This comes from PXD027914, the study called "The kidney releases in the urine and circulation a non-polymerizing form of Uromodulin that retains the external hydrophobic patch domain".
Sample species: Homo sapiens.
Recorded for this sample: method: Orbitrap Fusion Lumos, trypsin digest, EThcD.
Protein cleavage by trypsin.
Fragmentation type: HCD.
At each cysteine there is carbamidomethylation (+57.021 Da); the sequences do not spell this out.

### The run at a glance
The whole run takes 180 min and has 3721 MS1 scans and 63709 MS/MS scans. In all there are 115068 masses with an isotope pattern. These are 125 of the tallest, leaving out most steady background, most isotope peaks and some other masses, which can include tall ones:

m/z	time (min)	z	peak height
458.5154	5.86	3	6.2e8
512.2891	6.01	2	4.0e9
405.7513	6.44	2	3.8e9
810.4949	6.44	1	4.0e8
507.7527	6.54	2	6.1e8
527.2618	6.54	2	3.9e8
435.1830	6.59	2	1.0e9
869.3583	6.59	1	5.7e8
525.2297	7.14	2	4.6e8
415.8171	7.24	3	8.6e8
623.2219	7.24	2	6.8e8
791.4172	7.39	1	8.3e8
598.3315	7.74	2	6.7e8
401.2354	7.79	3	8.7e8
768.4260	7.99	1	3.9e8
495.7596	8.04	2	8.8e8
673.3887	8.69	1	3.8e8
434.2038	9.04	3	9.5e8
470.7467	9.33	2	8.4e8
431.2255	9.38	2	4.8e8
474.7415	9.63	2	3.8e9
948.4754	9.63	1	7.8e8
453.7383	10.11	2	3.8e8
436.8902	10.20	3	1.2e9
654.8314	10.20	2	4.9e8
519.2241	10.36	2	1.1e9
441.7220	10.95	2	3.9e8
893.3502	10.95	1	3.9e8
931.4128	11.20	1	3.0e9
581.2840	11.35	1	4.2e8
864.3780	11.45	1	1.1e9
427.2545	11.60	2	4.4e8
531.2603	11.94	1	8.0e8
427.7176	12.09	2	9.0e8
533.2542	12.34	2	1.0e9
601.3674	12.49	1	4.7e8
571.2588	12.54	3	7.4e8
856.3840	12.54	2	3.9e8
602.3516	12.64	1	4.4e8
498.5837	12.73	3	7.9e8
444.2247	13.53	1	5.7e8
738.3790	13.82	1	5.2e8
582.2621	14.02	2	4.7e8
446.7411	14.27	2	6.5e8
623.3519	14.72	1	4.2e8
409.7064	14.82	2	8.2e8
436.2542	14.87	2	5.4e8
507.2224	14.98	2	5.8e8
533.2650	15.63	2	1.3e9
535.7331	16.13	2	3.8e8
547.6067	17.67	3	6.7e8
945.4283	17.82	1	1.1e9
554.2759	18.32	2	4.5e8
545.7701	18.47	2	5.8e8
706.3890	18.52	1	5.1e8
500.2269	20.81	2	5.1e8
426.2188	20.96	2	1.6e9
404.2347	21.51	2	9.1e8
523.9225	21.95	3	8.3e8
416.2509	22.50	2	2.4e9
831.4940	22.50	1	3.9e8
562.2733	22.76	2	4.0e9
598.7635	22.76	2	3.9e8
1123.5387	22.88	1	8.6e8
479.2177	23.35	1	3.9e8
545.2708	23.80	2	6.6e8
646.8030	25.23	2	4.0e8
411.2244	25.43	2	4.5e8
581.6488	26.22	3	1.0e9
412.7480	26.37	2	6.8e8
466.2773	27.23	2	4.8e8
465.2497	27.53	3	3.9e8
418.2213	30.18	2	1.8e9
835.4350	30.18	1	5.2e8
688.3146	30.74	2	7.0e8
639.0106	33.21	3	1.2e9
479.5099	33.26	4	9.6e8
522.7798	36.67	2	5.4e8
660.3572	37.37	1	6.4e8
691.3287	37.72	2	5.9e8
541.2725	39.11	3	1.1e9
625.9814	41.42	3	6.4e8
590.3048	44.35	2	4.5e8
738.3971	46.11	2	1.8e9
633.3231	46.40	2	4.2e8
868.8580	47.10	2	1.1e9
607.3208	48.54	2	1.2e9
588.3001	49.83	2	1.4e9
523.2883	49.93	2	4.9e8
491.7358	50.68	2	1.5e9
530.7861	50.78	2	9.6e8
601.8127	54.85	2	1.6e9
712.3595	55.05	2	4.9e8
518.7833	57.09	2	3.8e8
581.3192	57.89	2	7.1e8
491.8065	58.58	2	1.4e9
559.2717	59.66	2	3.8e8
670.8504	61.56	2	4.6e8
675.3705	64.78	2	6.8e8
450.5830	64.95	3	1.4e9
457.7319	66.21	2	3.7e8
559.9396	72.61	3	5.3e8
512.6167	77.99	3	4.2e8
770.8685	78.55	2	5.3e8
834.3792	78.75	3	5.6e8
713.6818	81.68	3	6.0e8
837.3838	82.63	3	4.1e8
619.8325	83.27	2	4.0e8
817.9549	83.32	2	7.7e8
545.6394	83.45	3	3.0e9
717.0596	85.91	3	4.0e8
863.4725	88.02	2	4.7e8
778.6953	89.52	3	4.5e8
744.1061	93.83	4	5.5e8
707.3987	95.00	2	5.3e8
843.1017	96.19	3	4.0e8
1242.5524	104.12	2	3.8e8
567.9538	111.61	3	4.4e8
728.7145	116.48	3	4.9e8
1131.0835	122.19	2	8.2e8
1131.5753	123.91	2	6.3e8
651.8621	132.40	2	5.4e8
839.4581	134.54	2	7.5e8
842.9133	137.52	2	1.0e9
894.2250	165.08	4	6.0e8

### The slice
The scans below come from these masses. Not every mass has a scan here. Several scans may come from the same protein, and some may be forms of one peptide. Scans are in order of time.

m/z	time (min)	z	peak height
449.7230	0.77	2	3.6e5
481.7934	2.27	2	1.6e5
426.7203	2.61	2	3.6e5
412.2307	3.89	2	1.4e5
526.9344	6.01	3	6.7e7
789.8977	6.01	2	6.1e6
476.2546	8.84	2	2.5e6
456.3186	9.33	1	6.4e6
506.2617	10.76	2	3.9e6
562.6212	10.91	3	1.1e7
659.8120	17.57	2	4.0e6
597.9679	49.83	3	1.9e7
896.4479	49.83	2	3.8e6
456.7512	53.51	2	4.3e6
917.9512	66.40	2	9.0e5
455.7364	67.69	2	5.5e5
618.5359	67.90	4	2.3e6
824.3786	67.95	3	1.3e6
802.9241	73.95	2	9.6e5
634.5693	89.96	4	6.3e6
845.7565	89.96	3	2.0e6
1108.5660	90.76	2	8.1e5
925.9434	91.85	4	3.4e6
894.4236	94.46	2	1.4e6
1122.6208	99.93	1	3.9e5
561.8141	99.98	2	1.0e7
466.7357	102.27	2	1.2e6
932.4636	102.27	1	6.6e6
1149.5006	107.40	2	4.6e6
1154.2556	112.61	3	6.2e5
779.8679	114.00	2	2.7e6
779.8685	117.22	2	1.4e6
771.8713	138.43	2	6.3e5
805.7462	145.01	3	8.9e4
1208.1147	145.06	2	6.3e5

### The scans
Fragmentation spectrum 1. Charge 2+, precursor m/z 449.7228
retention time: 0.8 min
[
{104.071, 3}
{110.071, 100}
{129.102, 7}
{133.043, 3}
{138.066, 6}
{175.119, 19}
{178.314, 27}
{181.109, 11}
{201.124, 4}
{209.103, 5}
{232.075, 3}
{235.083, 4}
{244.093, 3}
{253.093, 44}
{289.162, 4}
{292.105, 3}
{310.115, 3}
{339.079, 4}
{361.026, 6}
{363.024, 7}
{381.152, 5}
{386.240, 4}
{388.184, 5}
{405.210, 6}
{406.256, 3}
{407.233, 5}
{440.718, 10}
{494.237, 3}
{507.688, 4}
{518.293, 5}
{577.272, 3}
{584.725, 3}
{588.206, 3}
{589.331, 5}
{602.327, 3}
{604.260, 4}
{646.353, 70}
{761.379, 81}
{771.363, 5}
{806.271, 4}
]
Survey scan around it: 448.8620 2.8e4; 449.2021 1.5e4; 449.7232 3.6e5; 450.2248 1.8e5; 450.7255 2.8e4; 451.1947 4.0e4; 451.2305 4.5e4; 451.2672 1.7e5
Fragment matches: 175.12 -> y1; 405.21 -> y3; 518.29 -> y4; 589.33 -> y5; 646.35 -> y6; 761.38 -> y7; 253.09 -> b2; 310.12 -> b3; 381.15 -> b4; 494.24 -> b5; 388.18 -> y3-NH3; 235.08 -> b2-H2O; 292.11 -> b3-H2O; 577.27 -> b6-H2O; 440.72 -> p-H2O²⁺; 244.09 -> DGA internal; 110.07 -> immonium H
Likeliest peptide: HDGAITER (confidence 99%)
Source protein: Complement factor D (CFD, P00746)

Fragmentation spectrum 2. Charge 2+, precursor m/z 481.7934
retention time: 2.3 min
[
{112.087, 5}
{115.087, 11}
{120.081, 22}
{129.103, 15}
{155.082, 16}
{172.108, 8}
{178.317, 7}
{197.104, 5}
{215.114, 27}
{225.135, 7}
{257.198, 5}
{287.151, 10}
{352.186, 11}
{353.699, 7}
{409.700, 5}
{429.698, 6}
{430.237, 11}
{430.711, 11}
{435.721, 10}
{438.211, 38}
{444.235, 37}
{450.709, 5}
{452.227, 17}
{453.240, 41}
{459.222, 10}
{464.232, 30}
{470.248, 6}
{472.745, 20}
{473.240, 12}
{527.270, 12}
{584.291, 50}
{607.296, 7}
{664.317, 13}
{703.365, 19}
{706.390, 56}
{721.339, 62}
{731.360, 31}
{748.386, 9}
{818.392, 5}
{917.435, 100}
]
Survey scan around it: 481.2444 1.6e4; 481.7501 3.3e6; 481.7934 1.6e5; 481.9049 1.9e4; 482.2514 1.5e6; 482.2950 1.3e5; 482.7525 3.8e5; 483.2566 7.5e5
Fragment matches: none made
Likeliest peptide: not identified

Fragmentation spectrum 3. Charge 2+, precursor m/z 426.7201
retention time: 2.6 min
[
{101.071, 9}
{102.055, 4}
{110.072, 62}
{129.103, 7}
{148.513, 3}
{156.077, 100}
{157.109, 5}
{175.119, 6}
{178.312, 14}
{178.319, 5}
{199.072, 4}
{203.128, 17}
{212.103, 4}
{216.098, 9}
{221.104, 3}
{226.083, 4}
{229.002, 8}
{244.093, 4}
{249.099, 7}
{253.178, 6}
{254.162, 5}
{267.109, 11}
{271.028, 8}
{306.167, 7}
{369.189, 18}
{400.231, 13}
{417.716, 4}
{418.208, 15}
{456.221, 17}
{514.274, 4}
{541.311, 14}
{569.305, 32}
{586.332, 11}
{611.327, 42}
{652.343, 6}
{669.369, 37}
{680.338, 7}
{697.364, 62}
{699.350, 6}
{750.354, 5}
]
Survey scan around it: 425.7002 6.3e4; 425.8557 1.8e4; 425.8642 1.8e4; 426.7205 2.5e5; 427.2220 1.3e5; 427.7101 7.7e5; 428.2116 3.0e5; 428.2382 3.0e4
Fragment matches: 156.08 -> y1; 254.16 -> b2; 369.19 -> b3; 456.22 -> b4; 569.31 -> b5; 697.36 -> b6; 267.11 -> y2-NH3; 680.34 -> b6-NH3; 541.31 -> a5; 669.37 -> a6; 417.72 -> p-H2O²⁺; 418.21 -> p-NH3²⁺; 101.07 -> immonium Q; 110.07 -> immonium H
Likeliest peptide: RPDSLQH (confidence 95%)
Source protein: Complement factor D (CFD, P00746)

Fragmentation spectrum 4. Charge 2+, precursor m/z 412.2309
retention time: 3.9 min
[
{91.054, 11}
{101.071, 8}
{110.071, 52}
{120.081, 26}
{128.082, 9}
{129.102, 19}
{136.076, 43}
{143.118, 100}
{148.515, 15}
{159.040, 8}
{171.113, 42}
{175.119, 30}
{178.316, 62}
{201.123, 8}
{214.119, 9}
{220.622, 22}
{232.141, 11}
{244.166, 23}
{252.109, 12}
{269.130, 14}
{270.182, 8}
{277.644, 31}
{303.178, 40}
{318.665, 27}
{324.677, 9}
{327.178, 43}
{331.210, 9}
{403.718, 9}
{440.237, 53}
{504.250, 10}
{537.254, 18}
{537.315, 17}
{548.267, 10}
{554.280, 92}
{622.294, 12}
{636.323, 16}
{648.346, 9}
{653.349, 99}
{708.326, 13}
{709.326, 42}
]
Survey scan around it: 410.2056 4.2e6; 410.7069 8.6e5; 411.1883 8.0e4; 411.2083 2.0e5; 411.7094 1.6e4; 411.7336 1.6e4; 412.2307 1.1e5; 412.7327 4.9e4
Fragment matches: 175.12 -> y1; 232.14 -> y2; 303.18 -> y3; 440.24 -> y4; 220.62 -> y4²⁺; 554.28 -> y5; 277.64 -> y5²⁺; 653.35 -> y6; 327.18 -> y6²⁺; 171.11 -> b2; 270.18 -> b3; 537.25 -> y5-NH3; 269.13 -> y5-NH3²⁺; 636.32 -> y6-NH3; 318.67 -> y6-NH3²⁺; 143.12 -> a2; 403.72 -> p-NH3²⁺; 214.12 -> VN internal; 252.11 -> NH internal; 110.07 -> immonium H
Likeliest peptide: GIVNHAGR (confidence 99%)
Source protein: Complement factor D (CFD, P00746)

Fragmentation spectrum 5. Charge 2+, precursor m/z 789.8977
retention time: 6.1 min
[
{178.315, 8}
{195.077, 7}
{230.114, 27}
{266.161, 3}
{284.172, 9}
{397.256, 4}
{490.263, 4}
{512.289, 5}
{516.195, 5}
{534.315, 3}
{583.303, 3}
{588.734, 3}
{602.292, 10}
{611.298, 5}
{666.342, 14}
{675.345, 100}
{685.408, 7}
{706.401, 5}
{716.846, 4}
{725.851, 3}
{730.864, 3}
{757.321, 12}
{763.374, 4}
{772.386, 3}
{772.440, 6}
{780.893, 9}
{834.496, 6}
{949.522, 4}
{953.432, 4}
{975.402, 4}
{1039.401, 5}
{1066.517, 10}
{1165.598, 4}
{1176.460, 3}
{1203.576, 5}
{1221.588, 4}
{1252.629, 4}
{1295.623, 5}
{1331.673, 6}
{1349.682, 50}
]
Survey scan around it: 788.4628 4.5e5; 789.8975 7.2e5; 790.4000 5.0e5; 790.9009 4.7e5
Fragment matches: 284.17 -> y2; 397.26 -> y3; 534.32 -> y4; 706.40 -> y6; 834.50 -> y7; 949.52 -> y8; 1165.60 -> y10; 583.30 -> y10²⁺; 1252.63 -> y11; 1349.68 -> y12; 675.35 -> y12²⁺; 230.11 -> b2; 1295.62 -> b12; 716.85 -> b13²⁺; 266.16 -> y2-H2O; 1331.67 -> y12-H2O; 666.34 -> y12-H2O²⁺; 730.86 -> y13-NH3²⁺; 780.89 -> p-H2O²⁺; 516.20 -> PSSEN(+0.98) internal
Likeliest peptide: TQPSSEN(+0.98)KTAHLHK (confidence 99%)
Source protein: Complement C1r subcomponent-like protein (C1RL, Q9NZP8)

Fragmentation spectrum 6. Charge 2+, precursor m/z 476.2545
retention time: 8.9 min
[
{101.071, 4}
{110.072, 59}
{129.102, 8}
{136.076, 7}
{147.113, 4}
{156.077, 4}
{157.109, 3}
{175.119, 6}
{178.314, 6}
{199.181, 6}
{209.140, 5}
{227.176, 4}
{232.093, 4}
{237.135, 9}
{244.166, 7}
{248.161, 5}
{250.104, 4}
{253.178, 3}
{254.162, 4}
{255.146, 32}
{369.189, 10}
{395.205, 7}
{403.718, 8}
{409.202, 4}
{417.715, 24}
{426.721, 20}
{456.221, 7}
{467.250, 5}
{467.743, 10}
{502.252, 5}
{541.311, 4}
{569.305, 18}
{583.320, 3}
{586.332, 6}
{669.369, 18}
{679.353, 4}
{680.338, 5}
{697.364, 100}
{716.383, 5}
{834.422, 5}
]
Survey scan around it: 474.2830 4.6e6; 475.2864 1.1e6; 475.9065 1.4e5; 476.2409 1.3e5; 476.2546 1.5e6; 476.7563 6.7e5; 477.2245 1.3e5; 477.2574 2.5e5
Relative to scan 3, the neutral mass is about 99.07 Da heavier. Recurring here: scan 3's b2, b3, b4, b5 and b6. Shifted by that mass: scan 3's y1 to 255.15 (y2 here).
Fragment matches: 255.15 -> y2; 583.32 -> y5; 254.16 -> b2; 369.19 -> b3; 456.22 -> b4; 569.31 -> b5; 697.36 -> b6; 834.42 -> b7; 417.72 -> b7²⁺; 237.14 -> b2-NH3; 679.35 -> b6-H2O; 680.34 -> b6-NH3; 409.20 -> b7-NH3²⁺; 541.31 -> a5; 669.37 -> a6; 467.25 -> p-H2O²⁺; 467.74 -> p-NH3²⁺; 101.07 -> immonium Q; 110.07 -> immonium H
Likeliest peptide: RPDSLQHV (confidence 99%)
Source protein: Complement factor D (CFD, P00746)

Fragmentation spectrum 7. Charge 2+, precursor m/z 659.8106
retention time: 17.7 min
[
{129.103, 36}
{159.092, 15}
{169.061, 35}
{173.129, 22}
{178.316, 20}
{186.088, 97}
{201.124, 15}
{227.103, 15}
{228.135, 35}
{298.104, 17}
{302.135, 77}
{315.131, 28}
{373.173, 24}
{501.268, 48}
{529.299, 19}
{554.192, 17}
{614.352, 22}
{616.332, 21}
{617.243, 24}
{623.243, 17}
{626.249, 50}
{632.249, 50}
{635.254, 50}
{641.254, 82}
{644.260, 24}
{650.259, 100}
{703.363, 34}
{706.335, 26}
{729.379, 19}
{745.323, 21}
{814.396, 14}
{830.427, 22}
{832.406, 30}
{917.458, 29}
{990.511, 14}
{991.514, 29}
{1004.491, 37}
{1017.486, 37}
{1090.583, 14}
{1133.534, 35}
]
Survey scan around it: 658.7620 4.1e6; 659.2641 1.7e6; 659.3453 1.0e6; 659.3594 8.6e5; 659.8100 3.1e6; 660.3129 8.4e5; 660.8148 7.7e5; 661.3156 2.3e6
Fragment matches: 302.14 -> y3; 373.17 -> y4; 501.27 -> y5; 614.35 -> y6; 729.38 -> y7; 830.43 -> y8; 917.46 -> y9; 1004.49 -> y10; 1133.53 -> y11; 186.09 -> b2; 315.13 -> b3; 1017.49 -> b10; 169.06 -> b2-NH3; 298.10 -> b3-NH3
Likeliest peptide: GQESSTDIKAPEG (confidence 99%)
Source protein: Complement C1r subcomponent-like protein (C1RL, Q9NZP8)

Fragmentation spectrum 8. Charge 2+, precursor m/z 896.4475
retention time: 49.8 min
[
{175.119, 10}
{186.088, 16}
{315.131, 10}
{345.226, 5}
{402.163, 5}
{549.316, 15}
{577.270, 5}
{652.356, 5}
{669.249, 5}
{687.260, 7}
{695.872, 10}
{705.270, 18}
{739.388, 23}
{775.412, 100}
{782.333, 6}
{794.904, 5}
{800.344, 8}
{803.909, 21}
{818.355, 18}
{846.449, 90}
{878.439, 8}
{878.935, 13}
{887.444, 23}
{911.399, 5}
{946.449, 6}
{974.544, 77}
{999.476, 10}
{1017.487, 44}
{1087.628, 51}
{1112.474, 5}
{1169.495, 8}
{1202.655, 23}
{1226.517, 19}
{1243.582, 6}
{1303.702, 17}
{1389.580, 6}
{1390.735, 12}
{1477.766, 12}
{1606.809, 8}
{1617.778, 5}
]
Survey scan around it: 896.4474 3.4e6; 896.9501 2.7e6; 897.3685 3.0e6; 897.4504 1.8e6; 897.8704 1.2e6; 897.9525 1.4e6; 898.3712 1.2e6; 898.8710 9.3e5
Against scan 7, this peptide measures about 473.27 Da heavier. Recurring here: scan 7's b2, b3 and b10. Shifted by that mass: that scan's y3 to 775.41 (y7 here), y4 to 846.45 (y8 here), y5 to 974.54 (y9 here), y6 to 1087.63 (y10 here), y7 to 1202.66 (y11 here).
Fragment matches: 175.12 -> y1; 345.23 -> y3; 549.32 -> y5; 775.41 -> y7; 846.45 -> y8; 974.54 -> y9; 1087.63 -> y10; 1202.66 -> y11; 1303.70 -> y12; 652.36 -> y12²⁺; 1390.74 -> y13; 695.87 -> y13²⁺; 1477.77 -> y14; 739.39 -> y14²⁺; 1606.81 -> y15; 803.91 -> y15²⁺; 186.09 -> b2; 315.13 -> b3; 402.16 -> b4; 705.27 -> b7; 818.36 -> b8; 946.45 -> b9; 1017.49 -> b10; 1243.58 -> b12; 1617.78 -> b16; 794.90 -> y15-H2O²⁺; 687.26 -> b7-H2O; 800.34 -> b8-H2O; 999.48 -> b10-H2O; 887.44 -> p-H2O²⁺
Likeliest peptide: GQESSTDIKAPEGFAVR (confidence 99%)
Source protein: Complement C1r subcomponent-like protein (C1RL, Q9NZP8)

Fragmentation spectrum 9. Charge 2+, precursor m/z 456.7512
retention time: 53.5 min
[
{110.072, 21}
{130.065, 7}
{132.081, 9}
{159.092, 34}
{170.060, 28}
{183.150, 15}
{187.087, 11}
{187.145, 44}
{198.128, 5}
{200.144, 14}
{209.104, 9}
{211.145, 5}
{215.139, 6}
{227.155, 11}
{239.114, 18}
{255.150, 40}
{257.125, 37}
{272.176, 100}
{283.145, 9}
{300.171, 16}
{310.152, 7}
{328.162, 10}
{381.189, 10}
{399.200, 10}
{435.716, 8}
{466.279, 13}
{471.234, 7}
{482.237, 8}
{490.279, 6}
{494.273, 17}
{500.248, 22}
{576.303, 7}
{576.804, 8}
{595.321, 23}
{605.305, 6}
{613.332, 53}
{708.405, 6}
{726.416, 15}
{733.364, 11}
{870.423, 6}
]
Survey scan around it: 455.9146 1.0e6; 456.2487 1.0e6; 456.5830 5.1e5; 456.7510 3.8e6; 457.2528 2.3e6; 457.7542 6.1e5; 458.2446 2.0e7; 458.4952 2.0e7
Fragment matches: 257.13 -> y2; 328.16 -> y3; 399.20 -> y4; 500.25 -> y5; 613.33 -> y6; 726.42 -> y7; 300.17 -> b2; 239.11 -> y2-H2O; 310.15 -> y3-H2O; 381.19 -> y4-H2O; 482.24 -> y5-H2O; 595.32 -> y6-H2O; 708.41 -> y7-H2O; 272.18 -> a2; 187.15 -> LT-CO internal; 209.10 -> AH internal; 215.14 -> LT internal; 110.07 -> immonium H; 159.09 -> immonium W
Likeliest peptide: WILTAAHT (confidence 99%)
Source protein: Complement C1r subcomponent-like protein (C1RL, Q9NZP8) (or a close relative)

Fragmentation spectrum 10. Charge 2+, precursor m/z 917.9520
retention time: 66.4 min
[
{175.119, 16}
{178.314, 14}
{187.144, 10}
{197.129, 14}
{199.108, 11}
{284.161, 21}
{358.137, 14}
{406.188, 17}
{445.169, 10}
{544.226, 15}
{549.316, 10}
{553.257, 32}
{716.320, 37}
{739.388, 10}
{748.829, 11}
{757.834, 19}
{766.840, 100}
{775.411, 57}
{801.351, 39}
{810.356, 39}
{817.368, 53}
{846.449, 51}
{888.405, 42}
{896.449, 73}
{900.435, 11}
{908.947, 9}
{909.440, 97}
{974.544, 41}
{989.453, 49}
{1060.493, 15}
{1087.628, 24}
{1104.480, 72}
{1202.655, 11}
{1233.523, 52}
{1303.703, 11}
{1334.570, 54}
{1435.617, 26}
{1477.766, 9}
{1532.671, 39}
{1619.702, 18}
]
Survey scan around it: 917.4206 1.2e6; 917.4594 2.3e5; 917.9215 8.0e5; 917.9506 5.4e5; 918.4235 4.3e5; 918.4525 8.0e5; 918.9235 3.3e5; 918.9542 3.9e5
Relative to scan 8, the neutral mass is about 43.01 Da heavier. The peaks in common include scan 8's y7, y8, y9, y10, y11, y12, y14 and y14²⁺. Shifted by that mass: scan 8's b3 to 358.14, b4 to 445.17, b9 to 989.45, b10 to 1060.49.
Fragment matches: 175.12 -> y1; 549.32 -> y5; 775.41 -> y7; 846.45 -> y8; 974.54 -> y9; 1087.63 -> y10; 1202.66 -> y11; 1303.70 -> y12; 1477.77 -> y14; 739.39 -> y14²⁺; 358.14 -> b3; 445.17 -> b4; 989.45 -> b9; 1060.49 -> b10; 908.95 -> p-H2O²⁺; 909.44 -> p-NH3²⁺
Likeliest peptide: (+43.01)-GQESSTDIKAPEGFAVR (confidence 80%) / another sequence or form (confidence 20%)
Source protein: Complement C1r subcomponent-like protein (C1RL, Q9NZP8), if the peptide is right

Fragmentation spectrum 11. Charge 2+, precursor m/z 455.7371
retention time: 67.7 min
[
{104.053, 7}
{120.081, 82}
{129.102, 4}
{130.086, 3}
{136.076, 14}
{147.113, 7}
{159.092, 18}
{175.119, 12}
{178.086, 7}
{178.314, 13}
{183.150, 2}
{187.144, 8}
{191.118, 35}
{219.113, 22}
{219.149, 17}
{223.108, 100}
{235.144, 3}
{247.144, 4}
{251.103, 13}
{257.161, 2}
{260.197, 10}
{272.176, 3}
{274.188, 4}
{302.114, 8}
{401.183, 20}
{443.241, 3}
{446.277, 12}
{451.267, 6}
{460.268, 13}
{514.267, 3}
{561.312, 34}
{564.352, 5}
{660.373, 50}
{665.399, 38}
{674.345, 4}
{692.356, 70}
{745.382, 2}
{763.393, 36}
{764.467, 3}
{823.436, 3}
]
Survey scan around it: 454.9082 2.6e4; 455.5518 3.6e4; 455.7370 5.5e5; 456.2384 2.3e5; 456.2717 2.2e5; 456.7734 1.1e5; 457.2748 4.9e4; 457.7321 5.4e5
Fragment matches: 147.11 -> y1; 260.20 -> y2; 446.28 -> y3; 660.37 -> y5; 823.44 -> y6; 251.10 -> b2; 129.10 -> y1-H2O; 130.09 -> y1-NH3; 223.11 -> a2; 401.18 -> VDW internal; 514.27 -> VDWI internal; 136.08 -> immonium Y; 159.09 -> immonium W
Likeliest peptide: SYVDWIK (confidence 99%)
Source protein: Complement C1r subcomponent-like protein (C1RL, Q9NZP8)

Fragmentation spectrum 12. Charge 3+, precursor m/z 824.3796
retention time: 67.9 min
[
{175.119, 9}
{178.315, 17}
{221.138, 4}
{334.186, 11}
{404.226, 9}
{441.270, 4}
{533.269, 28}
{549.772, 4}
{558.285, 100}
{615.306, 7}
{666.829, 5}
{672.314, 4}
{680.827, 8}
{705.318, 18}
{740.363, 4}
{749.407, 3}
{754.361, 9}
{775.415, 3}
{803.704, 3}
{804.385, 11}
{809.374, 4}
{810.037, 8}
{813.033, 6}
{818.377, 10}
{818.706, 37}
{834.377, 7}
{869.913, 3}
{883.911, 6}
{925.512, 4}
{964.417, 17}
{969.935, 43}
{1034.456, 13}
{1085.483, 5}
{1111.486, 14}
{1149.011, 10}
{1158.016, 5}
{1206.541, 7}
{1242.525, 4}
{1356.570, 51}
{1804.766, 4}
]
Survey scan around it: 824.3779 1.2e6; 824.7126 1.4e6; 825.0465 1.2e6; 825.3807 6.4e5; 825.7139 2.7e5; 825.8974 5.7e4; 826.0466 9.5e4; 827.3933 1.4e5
Fragment matches: 175.12 -> y1; 404.23 -> y3; 533.27 -> y4; 705.32 -> y6; 804.39 -> y7; 964.42 -> y8; 1111.49 -> y9; 1242.53 -> y10; 1356.57 -> y11; 1804.77 -> y15; 1158.02 -> y19²⁺; 441.27 -> b3; 221.14 -> b3²⁺; 334.19 -> b5²⁺; 558.29 -> b9²⁺; 615.31 -> b10²⁺; 680.83 -> b11²⁺; 754.36 -> b12²⁺; 834.38 -> b13²⁺; 883.91 -> b14²⁺; 969.94 -> b16²⁺; 1034.46 -> b17²⁺; 1149.01 -> b19²⁺; 1085.48 -> y18-NH3²⁺; 749.41 -> b6-NH3; 549.77 -> b9-NH3²⁺; 672.31 -> b11-NH3²⁺; 818.38 -> p-H2O³⁺; 818.71 -> p-NH3³⁺
Likeliest peptide: RQRPEVFSDNMFCVGDETQR (confidence 99%)
Source protein: Complement C1r subcomponent-like protein (C1RL, Q9NZP8)

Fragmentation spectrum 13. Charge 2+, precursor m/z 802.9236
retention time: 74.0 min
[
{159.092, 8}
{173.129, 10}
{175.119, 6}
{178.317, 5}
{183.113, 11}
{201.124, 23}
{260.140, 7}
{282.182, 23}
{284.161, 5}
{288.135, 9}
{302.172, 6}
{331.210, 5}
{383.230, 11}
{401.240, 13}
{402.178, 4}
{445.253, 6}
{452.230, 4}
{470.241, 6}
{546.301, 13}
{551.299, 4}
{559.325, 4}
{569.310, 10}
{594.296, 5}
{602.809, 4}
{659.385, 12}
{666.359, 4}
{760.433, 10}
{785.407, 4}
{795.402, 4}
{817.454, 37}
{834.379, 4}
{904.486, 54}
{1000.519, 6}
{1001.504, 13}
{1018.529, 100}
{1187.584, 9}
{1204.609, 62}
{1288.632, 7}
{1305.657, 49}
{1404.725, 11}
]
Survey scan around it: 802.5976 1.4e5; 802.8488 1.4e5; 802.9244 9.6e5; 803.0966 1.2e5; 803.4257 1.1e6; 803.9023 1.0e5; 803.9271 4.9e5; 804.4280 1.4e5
Fragment matches: 175.12 -> y1; 331.21 -> y3; 445.25 -> y4; 546.30 -> y5; 659.39 -> y6; 760.43 -> y7; 817.45 -> y8; 904.49 -> y9; 1018.53 -> y10; 1204.61 -> y11; 602.81 -> y11²⁺; 1305.66 -> y12; 1404.73 -> y13; 201.12 -> b2; 401.24 -> b4; 1000.52 -> y10-H2O; 1001.50 -> y10-NH3; 1187.58 -> y11-NH3; 594.30 -> y11-NH3²⁺; 1288.63 -> y12-NH3; 183.11 -> b2-H2O; 282.18 -> b3-H2O; 383.23 -> b4-H2O; 569.31 -> b5-H2O; 173.13 -> a2; 260.14 -> TW-CO internal; 284.16 -> TVT-H2O internal; 288.14 -> TW internal; 302.17 -> TVT internal; 402.18 -> TWN internal; 159.09 -> immonium W
Likeliest peptide: VTVTWNSGTLTNGVR (confidence 99%)

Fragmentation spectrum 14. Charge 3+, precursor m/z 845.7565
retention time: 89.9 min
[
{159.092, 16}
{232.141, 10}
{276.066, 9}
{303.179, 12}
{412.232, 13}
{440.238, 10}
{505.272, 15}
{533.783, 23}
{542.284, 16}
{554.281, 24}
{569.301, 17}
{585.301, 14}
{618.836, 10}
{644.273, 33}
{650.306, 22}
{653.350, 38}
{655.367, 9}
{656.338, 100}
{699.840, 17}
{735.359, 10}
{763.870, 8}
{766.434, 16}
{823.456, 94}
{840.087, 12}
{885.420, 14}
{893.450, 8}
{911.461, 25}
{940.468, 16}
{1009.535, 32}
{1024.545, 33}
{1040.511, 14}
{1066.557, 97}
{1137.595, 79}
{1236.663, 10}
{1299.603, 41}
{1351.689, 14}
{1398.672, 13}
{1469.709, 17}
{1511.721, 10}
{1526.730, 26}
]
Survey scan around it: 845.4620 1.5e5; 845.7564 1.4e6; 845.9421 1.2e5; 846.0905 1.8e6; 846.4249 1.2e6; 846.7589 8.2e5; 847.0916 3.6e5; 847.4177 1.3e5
Against scan 4, this peptide measures about 1711.80 Da heavier. The peaks in common include scan 4's y2, y3, y4, y5 and y6.
Fragment matches: 232.14 -> y2; 303.18 -> y3; 440.24 -> y4; 554.28 -> y5; 653.35 -> y6; 766.43 -> y7; 823.46 -> y8; 412.23 -> y8²⁺; 1009.54 -> y9; 505.27 -> y9²⁺; 1066.56 -> y10; 533.78 -> y10²⁺; 1137.60 -> y11; 569.30 -> y11²⁺; 1236.66 -> y12; 618.84 -> y12²⁺; 1351.69 -> y13; 1511.72 -> y14; 940.47 -> y18²⁺; 585.30 -> b5; 656.34 -> b6; 911.46 -> b9; 1024.55 -> b10; 1299.60 -> b12; 650.31 -> b12²⁺; 1398.67 -> b13; 699.84 -> b13²⁺; 1469.71 -> b14; 735.36 -> b14²⁺; 1526.73 -> b15; 763.87 -> b15²⁺; 885.42 -> b17²⁺; 893.45 -> b9-H2O; 840.09 -> p-NH3³⁺; 276.07 -> CD internal; 644.27 -> PGTLCD internal; 159.09 -> immonium W
Likeliest peptide: VDRDVAPGTLCDVAGWGIVNHAGR (confidence 99%)
Source protein: Complement factor D (CFD, P00746)

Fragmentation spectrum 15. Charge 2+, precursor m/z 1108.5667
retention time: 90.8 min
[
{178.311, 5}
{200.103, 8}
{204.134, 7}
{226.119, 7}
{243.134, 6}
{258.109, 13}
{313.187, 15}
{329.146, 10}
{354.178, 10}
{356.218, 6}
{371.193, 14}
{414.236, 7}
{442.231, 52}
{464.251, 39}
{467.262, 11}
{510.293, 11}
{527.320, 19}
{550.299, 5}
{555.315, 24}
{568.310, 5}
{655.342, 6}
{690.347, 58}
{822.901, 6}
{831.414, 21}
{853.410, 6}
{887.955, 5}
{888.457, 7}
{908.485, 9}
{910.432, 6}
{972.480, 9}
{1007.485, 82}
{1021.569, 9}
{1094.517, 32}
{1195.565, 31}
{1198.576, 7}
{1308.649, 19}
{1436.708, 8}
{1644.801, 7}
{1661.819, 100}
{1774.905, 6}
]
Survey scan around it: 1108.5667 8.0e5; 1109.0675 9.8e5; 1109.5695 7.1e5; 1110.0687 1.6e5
Fragment matches: 204.13 -> y2; 464.25 -> y4; 690.35 -> y6; 853.41 -> y7; 910.43 -> y8; 1007.49 -> y9; 1094.52 -> y10; 1195.57 -> y11; 1308.65 -> y12; 1436.71 -> y13; 1661.82 -> y15; 831.41 -> y15²⁺; 1774.91 -> y16; 887.96 -> y16²⁺; 313.19 -> b3; 442.23 -> b4; 555.32 -> b5; 908.49 -> b8; 1021.57 -> b9; 1644.80 -> y15-NH3; 822.90 -> y15-NH3²⁺; 414.24 -> a4; 527.32 -> a5; 200.10 -> AQ internal; 226.12 -> PQ internal; 243.13 -> EL internal; 258.11 -> QE internal; 329.15 -> AQE internal; 354.18 -> PQQ internal; 371.19 -> QEL internal; 467.26 -> LPQQ internal; 568.31 -> PQQLT internal; 655.34 -> PQQLTS internal; 888.46 -> y16²⁺ M+1
Likeliest peptide: LAQELPQQLTSPGYPEPYGK (confidence 99%)
Source protein: Complement C1r subcomponent-like protein (C1RL, Q9NZP8)

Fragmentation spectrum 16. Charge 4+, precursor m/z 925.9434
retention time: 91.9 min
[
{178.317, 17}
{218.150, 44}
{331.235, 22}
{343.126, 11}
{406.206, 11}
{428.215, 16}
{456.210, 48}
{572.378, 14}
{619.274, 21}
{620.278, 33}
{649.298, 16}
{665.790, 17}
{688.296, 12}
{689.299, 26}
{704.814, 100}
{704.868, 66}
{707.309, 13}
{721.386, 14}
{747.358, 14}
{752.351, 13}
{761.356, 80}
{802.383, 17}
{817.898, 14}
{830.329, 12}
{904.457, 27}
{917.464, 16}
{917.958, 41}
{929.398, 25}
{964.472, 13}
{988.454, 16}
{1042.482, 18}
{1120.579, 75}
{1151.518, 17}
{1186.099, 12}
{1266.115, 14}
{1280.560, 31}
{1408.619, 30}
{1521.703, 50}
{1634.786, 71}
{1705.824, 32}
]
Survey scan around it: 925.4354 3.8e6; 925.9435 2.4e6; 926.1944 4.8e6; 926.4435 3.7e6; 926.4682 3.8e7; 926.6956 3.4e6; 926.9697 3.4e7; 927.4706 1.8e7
Fragment matches: 406.21 -> y4; 721.39 -> y7; 964.47 -> y9; 1120.58 -> y21²⁺; 1186.10 -> y22²⁺; 1266.12 -> y23²⁺; 830.33 -> b7; 929.40 -> b8; 1042.48 -> b9; 665.79 -> b11²⁺
Likeliest peptide: DRQDGEEVLQCMPVCGRPVTPIAQN(+0.98)QTTLGSSR (confidence 60%) / DRQDGEEVLQCMPVCGRPVTPIAQNQ(+0.98)TTLGSSR (confidence 25%)
Source protein: Complement C1r subcomponent-like protein (C1RL, Q9NZP8)

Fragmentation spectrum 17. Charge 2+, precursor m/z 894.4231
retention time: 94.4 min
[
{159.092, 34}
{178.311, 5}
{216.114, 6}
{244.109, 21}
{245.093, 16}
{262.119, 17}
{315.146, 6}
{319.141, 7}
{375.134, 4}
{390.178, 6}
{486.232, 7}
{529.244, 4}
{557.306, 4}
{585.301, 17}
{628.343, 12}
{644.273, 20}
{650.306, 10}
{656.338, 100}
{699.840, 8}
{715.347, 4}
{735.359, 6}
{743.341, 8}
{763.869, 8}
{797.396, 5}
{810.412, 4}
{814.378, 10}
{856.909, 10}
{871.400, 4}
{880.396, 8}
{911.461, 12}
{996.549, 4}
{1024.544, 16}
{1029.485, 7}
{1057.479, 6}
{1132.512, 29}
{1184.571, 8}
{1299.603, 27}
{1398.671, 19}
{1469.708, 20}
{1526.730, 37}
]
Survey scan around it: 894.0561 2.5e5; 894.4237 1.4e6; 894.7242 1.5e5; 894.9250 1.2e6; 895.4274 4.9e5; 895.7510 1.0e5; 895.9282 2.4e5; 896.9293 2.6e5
Against scan 14, the neutral mass is about 747.42 Da lighter. Recurring here: scan 14's b12, b12²⁺, b13, b13²⁺, b14, b14²⁺, b15 and b15²⁺. Shifted by that mass: that scan's y9 to 262.12 (y2 here), y10 to 319.14 (y3 here), y11 to 390.18 (y4 here).
Fragment matches: 262.12 -> y2; 319.14 -> y3; 390.18 -> y4; 1132.51 -> y11; 486.23 -> b4; 585.30 -> b5; 656.34 -> b6; 810.41 -> b8; 911.46 -> b9; 1024.54 -> b10; 1184.57 -> b11; 1299.60 -> b12; 650.31 -> b12²⁺; 1398.67 -> b13; 699.84 -> b13²⁺; 1469.71 -> b14; 735.36 -> b14²⁺; 1526.73 -> b15; 763.87 -> b15²⁺; 856.91 -> b16²⁺; 244.11 -> y2-H2O; 557.31 -> a5; 628.34 -> a6; 996.55 -> a10; 315.15 -> AGW internal; 375.13 -> CDV internal; 529.24 -> PGTLC internal; 644.27 -> PGTLCD internal; 159.09 -> immonium W
Likeliest peptide: VDRDVAPGTLCDVAGWG (confidence 99%)
Source protein: Complement factor D (CFD, P00746)

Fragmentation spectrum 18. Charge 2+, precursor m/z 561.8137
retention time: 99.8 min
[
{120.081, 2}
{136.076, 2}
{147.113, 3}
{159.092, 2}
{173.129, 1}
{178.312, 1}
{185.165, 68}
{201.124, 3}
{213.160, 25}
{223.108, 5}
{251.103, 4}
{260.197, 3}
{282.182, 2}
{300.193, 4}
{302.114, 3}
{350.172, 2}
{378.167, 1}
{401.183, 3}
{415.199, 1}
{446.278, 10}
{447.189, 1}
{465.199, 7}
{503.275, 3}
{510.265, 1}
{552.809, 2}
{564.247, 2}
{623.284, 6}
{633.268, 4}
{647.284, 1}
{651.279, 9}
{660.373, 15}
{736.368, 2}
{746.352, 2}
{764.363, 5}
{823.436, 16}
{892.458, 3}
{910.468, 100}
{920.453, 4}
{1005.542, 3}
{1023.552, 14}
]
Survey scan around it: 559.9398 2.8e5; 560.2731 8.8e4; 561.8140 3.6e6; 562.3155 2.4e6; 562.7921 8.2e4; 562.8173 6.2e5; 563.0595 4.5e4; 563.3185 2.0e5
Compared with scan 11, this peptide measures about 212.15 Da heavier. Shared peaks include that scan's y1, y2, y3, y5 and y6.
Fragment matches: 147.11 -> y1; 260.20 -> y2; 446.28 -> y3; 660.37 -> y5; 823.44 -> y6; 910.47 -> y7; 1023.55 -> y8; 213.16 -> b2; 300.19 -> b3; 892.46 -> y7-H2O; 1005.54 -> y8-H2O; 503.28 -> y8-H2O²⁺; 282.18 -> b3-H2O; 185.17 -> a2; 552.81 -> p-H2O²⁺; 173.13 -> LS-CO internal; 201.12 -> LS internal; 223.11 -> SY-CO internal; 251.10 -> SY internal; 302.11 -> DW internal; 350.17 -> SYV internal; 378.17 -> YVD internal; 401.18 -> VDW internal; 415.20 -> DWI internal; 465.20 -> SYVD internal; 564.25 -> YVDW internal; 136.08 -> immonium Y; 159.09 -> immonium W
Likeliest peptide: VLSYVDWIK (confidence 99%)
Source protein: Complement C1r subcomponent-like protein (C1RL, Q9NZP8)

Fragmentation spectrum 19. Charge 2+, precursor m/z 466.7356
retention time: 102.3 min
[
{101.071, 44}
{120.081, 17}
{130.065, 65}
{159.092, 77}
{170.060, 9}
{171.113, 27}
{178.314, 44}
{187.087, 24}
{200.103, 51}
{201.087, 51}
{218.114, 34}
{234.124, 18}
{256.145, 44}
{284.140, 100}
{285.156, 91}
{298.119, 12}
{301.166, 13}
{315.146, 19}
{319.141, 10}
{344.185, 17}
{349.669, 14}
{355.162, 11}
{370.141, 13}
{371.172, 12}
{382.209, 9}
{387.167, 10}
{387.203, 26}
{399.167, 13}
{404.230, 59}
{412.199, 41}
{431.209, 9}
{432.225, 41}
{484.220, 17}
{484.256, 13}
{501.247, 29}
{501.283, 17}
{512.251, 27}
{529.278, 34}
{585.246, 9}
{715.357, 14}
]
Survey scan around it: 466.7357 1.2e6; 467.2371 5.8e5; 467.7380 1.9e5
Fragment matches: 218.11 -> y2; 501.25 -> y4; 171.11 -> b2; 285.16 -> b3; 432.23 -> b4; 529.28 -> b5; 715.36 -> b6; 200.10 -> y2-H2O; 201.09 -> y2-NH3; 387.17 -> y3-NH3; 484.22 -> y4-NH3; 512.25 -> b5-NH3; 404.23 -> a4; 501.28 -> a5; 319.14 -> GNF internal; 412.20 -> PWQ internal; 431.21 -> FPW internal; 101.07 -> immonium Q; 120.08 -> immonium F; 159.09 -> immonium W
Likeliest peptide: LGNFPWQA (confidence 98%)
Source protein: Complement C1r subcomponent-like protein (C1RL, Q9NZP8)

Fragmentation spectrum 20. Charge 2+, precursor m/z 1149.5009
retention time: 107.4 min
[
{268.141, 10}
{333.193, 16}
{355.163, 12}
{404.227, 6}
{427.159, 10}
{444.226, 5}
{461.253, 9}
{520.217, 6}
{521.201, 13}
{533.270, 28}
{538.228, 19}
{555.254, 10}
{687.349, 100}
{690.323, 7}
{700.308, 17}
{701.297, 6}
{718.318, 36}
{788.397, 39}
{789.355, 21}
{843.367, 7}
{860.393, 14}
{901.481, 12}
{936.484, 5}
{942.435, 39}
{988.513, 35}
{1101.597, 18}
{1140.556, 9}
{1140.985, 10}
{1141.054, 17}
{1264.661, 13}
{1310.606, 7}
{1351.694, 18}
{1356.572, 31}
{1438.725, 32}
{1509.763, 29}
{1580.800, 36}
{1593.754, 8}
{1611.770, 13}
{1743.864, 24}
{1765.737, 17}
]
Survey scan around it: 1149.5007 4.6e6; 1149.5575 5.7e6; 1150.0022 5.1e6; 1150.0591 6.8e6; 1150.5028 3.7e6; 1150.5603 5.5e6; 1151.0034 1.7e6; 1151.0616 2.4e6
Against scan 12, the neutral mass is about 173.13 Da lighter. Shared peaks include scan 12's y3, y4 and y11. Moved by the same mass: scan 12's b3 to 268.14 (b2 here).
Fragment matches: 404.23 -> y3; 533.27 -> y4; 1356.57 -> y11; 268.14 -> b2; 942.44 -> b8; 1765.74 -> b15; 1140.99 -> p-NH3²⁺
Likeliest peptide: (-17.03)-QRPEVFSDNMFCVGDETQR (confidence 60%) / another sequence or form (confidence 40%)
Source protein: Complement C1r subcomponent-like protein (C1RL, Q9NZP8), if the peptide is right

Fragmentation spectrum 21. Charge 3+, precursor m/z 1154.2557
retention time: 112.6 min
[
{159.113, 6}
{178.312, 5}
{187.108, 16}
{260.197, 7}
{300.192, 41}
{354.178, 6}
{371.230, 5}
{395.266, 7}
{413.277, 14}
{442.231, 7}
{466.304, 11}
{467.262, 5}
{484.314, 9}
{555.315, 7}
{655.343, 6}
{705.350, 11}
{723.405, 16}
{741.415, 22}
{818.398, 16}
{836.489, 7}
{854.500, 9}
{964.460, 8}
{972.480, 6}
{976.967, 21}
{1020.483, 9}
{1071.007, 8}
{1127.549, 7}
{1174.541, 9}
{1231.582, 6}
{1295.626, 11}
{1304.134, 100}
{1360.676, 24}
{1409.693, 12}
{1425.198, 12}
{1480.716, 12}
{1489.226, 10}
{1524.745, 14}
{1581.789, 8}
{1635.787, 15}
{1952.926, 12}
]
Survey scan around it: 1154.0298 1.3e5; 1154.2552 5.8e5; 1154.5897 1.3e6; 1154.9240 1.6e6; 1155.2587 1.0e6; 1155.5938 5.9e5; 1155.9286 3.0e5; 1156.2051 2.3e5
Fragment matches: 260.20 -> y2; 964.46 -> y9; 1409.69 -> y13; 705.35 -> y13²⁺; 1635.79 -> y15; 818.40 -> y15²⁺; 1952.93 -> y18; 976.97 -> y18²⁺; 1020.48 -> y19²⁺; 1071.01 -> y20²⁺; 1127.55 -> y21²⁺; 1304.13 -> y24²⁺; 1360.68 -> y25²⁺; 1425.20 -> y26²⁺; 1489.23 -> y27²⁺; 1524.75 -> y28²⁺; 187.11 -> b2; 300.19 -> b3; 413.28 -> b4; 484.31 -> b5; 741.42 -> b7; 854.50 -> b8; 1480.72 -> y27-NH3²⁺; 395.27 -> b4-H2O; 466.30 -> b5-H2O; 723.41 -> b7-H2O; 836.49 -> b8-H2O; 159.11 -> a2; 354.18 -> PQQ internal; 442.23 -> LAQE internal; 467.26 -> LPQQ internal; 655.34 -> PQQLTS internal
Likeliest peptide: SVLLAQELPQQLTSPGYPEPYGKGQESSTDIK (confidence 90%)
Source protein: Complement C1r subcomponent-like protein (C1RL, Q9NZP8)

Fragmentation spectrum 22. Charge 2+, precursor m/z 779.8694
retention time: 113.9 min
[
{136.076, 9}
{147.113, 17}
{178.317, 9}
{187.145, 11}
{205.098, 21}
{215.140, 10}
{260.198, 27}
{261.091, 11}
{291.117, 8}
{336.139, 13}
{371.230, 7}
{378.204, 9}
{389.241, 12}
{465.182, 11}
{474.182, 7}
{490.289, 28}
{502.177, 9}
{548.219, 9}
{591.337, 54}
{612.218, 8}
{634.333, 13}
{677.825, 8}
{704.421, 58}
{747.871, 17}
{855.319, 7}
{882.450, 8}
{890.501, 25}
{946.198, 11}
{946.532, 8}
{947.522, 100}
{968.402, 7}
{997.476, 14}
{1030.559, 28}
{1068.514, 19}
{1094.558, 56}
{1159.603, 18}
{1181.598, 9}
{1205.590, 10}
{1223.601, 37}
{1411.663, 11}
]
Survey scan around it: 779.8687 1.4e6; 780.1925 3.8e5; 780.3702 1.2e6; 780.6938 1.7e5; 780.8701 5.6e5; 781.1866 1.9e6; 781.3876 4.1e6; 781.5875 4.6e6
Fragment matches: 147.11 -> y1; 260.20 -> y2; 389.24 -> y3; 490.29 -> y4; 591.34 -> y5; 704.42 -> y6; 890.50 -> y7; 947.52 -> y8; 1094.56 -> y9; 1223.60 -> y10; 677.83 -> y11²⁺; 1411.66 -> y12; 205.10 -> b2; 336.14 -> b3; 465.18 -> b4; 612.22 -> b5; 855.32 -> b7; 968.40 -> b8; 371.23 -> y3-H2O; 1030.56 -> y9-CH4SO; 1159.60 -> y10-CH4SO; 1205.59 -> y10-H2O; 548.22 -> b5-CH4SO; 747.87 -> p-CH4SO²⁺; 187.15 -> LT-CO internal; 215.14 -> LT internal; 261.09 -> ME internal
Likeliest peptide: FGMEM(+15.99)GWLTTELK (confidence 99%)
Source protein: Complement C1r subcomponent-like protein (C1RL, Q9NZP8)

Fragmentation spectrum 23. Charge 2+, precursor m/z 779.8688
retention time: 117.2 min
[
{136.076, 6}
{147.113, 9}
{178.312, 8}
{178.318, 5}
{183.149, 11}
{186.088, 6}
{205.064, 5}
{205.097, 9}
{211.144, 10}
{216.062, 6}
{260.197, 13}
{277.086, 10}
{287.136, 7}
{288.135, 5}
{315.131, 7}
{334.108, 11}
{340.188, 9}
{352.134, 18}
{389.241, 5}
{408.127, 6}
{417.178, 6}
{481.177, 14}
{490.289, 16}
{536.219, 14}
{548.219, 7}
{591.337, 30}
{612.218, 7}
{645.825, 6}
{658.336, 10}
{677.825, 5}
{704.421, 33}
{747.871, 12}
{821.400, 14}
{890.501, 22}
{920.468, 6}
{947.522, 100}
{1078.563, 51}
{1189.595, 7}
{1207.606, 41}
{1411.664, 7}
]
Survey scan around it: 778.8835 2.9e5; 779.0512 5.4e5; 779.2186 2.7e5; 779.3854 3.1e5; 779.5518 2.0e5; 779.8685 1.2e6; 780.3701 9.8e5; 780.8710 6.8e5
The same precursor as scan 22, but 3 min later. A modification may sit on another residue here, which would move the fragments between the two sites. Recurring here: scan 22's y3, y4, y5, y6, y7, y8, y11²⁺ and y12.
Fragment matches: 147.11 -> y1; 260.20 -> y2; 389.24 -> y3; 490.29 -> y4; 591.34 -> y5; 704.42 -> y6; 890.50 -> y7; 947.52 -> y8; 1078.56 -> y9; 1207.61 -> y10; 677.83 -> y11²⁺; 1411.66 -> y12; 205.10 -> b2; 352.13 -> b3; 481.18 -> b4; 612.22 -> b5; 1189.60 -> y10-H2O; 645.83 -> y11-CH4SO²⁺; 288.14 -> b3-CH4SO; 417.18 -> b4-CH4SO; 548.22 -> b5-CH4SO; 747.87 -> p-CH4SO²⁺; 205.06 -> GM(+15.99) internal; 277.09 -> M(+15.99)E internal; 334.11 -> GM(+15.99)E internal; 408.13 -> M(+15.99)EM internal
Likeliest peptide: FGM(+15.99)EMGWLTTELK (confidence 99%)
Source protein: Complement C1r subcomponent-like protein (C1RL, Q9NZP8)

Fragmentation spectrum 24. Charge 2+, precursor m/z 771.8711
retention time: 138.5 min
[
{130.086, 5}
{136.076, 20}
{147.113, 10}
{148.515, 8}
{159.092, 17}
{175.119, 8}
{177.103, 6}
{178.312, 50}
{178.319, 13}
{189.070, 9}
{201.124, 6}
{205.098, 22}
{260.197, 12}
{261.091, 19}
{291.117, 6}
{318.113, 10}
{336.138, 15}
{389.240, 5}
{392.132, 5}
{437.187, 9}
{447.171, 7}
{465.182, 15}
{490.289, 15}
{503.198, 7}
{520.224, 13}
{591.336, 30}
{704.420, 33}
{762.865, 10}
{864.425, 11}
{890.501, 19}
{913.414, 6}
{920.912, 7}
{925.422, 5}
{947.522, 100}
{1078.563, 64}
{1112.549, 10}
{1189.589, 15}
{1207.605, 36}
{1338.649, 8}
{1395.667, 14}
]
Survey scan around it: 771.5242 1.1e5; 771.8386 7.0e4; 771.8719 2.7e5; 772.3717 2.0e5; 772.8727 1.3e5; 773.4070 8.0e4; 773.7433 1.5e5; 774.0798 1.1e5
Against scan 23, this peptide measures about 16.00 Da lighter. The peaks in common include scan 23's y3, y4, y5, y6, y7, y8, y9 and y10. Shifted by that mass: scan 23's b3 to 336.14, b4 to 465.18, y12 to 1395.67.
Fragment matches: 147.11 -> y1; 260.20 -> y2; 389.24 -> y3; 490.29 -> y4; 591.34 -> y5; 704.42 -> y6; 890.50 -> y7; 947.52 -> y8; 1078.56 -> y9; 1207.61 -> y10; 1338.65 -> y11; 1395.67 -> y12; 205.10 -> b2; 336.14 -> b3; 465.18 -> b4; 130.09 -> y1-NH3; 1189.59 -> y10-H2O; 447.17 -> b4-H2O; 177.10 -> a2; 437.19 -> a4; 762.87 -> p-H2O²⁺; 189.07 -> GM internal; 261.09 -> ME internal; 318.11 -> GME internal; 392.13 -> MEM internal; 159.09 -> immonium W
Likeliest peptide: FGMEMGWLTTELK (confidence 99%)
Source protein: Complement C1r subcomponent-like protein (C1RL, Q9NZP8)

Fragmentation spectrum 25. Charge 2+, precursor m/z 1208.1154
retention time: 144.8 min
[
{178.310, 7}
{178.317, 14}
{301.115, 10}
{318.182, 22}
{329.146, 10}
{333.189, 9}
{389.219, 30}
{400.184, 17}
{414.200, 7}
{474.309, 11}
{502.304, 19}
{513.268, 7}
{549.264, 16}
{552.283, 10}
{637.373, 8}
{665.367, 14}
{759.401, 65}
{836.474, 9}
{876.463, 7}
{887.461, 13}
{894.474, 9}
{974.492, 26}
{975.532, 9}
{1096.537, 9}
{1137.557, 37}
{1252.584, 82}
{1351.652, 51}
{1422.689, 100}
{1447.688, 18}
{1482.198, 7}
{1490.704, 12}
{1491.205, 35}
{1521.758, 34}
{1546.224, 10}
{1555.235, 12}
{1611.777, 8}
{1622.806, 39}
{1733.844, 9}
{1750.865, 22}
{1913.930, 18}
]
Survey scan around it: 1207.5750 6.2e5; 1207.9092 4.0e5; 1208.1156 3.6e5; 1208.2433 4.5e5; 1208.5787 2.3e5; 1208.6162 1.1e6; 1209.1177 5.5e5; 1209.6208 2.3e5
Fragment matches: 333.19 -> y3; 549.26 -> y5; 759.40 -> y7; 887.46 -> y8; 974.49 -> y9; 1137.56 -> y10; 1252.58 -> y11; 1351.65 -> y12; 1422.69 -> y13; 1521.76 -> y14; 1622.81 -> y15; 1750.87 -> y16; 1913.93 -> y17; 318.18 -> b3; 389.22 -> b4; 502.30 -> b5; 665.37 -> b6; 894.47 -> b8; 1733.84 -> y16-NH3; 876.46 -> b8-H2O; 975.53 -> b9-H2O; 474.31 -> a5; 637.37 -> a6
Likeliest peptide: GFLALYQTVAVN(+0.98)YSQPISEASR (confidence 99%)
Source protein: Complement C1r subcomponent-like protein (C1RL, Q9NZP8)

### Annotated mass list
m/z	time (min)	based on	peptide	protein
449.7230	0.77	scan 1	HDGAITER	CFD
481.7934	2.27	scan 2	not assigned	-
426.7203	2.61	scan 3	RPDSLQH	CFD
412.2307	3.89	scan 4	GIVNHAGR	CFD
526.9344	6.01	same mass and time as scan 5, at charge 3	TQPSSEN(+0.98)KTAHLHK	C1RL
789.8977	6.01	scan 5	TQPSSEN(+0.98)KTAHLHK	C1RL
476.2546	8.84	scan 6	RPDSLQHV	CFD
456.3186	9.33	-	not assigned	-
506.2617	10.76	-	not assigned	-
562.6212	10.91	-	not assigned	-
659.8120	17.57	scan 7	GQESSTDIKAPEG	C1RL
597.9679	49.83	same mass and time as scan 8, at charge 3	GQESSTDIKAPEGFAVR	C1RL
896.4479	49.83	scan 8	GQESSTDIKAPEGFAVR	C1RL
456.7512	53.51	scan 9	WILTAAHT	C1RL (or a close relative)
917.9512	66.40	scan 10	(+43.01)-GQESSTDIKAPEGFAVR (uncertain)	C1RL, if the peptide is right
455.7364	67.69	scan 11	SYVDWIK	C1RL
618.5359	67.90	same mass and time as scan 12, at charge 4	RQRPEVFSDNMFCVGDETQR	C1RL
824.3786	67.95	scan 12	RQRPEVFSDNMFCVGDETQR	C1RL
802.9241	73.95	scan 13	VTVTWNSGTLTNGVR	-
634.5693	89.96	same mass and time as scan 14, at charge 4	VDRDVAPGTLCDVAGWGIVNHAGR	CFD
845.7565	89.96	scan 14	VDRDVAPGTLCDVAGWGIVNHAGR	CFD
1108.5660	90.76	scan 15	LAQELPQQLTSPGYPEPYGK	C1RL
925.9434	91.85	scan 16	DRQDGEEVLQCMPVCGRPVTPIAQN(+0.98)QTTLGSSR (site uncertain)	C1RL
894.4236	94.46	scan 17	VDRDVAPGTLCDVAGWG	CFD
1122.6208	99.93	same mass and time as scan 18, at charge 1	VLSYVDWIK	C1RL
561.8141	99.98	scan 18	VLSYVDWIK	C1RL
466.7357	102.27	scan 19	LGNFPWQA	C1RL
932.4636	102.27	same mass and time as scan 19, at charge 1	LGNFPWQA	C1RL
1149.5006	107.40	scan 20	(-17.03)-QRPEVFSDNMFCVGDETQR (uncertain)	C1RL, if the peptide is right
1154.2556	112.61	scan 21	SVLLAQELPQQLTSPGYPEPYGKGQESSTDIK	C1RL
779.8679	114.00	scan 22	FGMEM(+15.99)GWLTTELK	C1RL
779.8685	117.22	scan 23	FGM(+15.99)EMGWLTTELK	C1RL
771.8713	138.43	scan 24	FGMEMGWLTTELK	C1RL
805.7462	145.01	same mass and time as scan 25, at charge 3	GFLALYQTVAVN(+0.98)YSQPISEASR	C1RL
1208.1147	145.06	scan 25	GFLALYQTVAVN(+0.98)YSQPISEASR	C1RL

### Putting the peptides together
- Scans 1, 3, 4, 6, 14 and 17: 6 peptides of Complement factor D (CFD, P00746). These scans cover residues 138-169 and 185-192 of its 253 residues.
- Scans 5, 7, 8, 9, 11, 12, 15, 16, 18, 19, 21, 22, 23, 24 and 25: 13 peptides of Complement C1r subcomponent-like protein (C1RL, Q9NZP8). These scans cover residues 41-80, 141-176, 218-250, 253-260, 277-284, 378-390, 409-428 and 472-480 of its 487 residues. 1 of the peptides could also come from a close relative. Scans 10 and 20 may belong here too.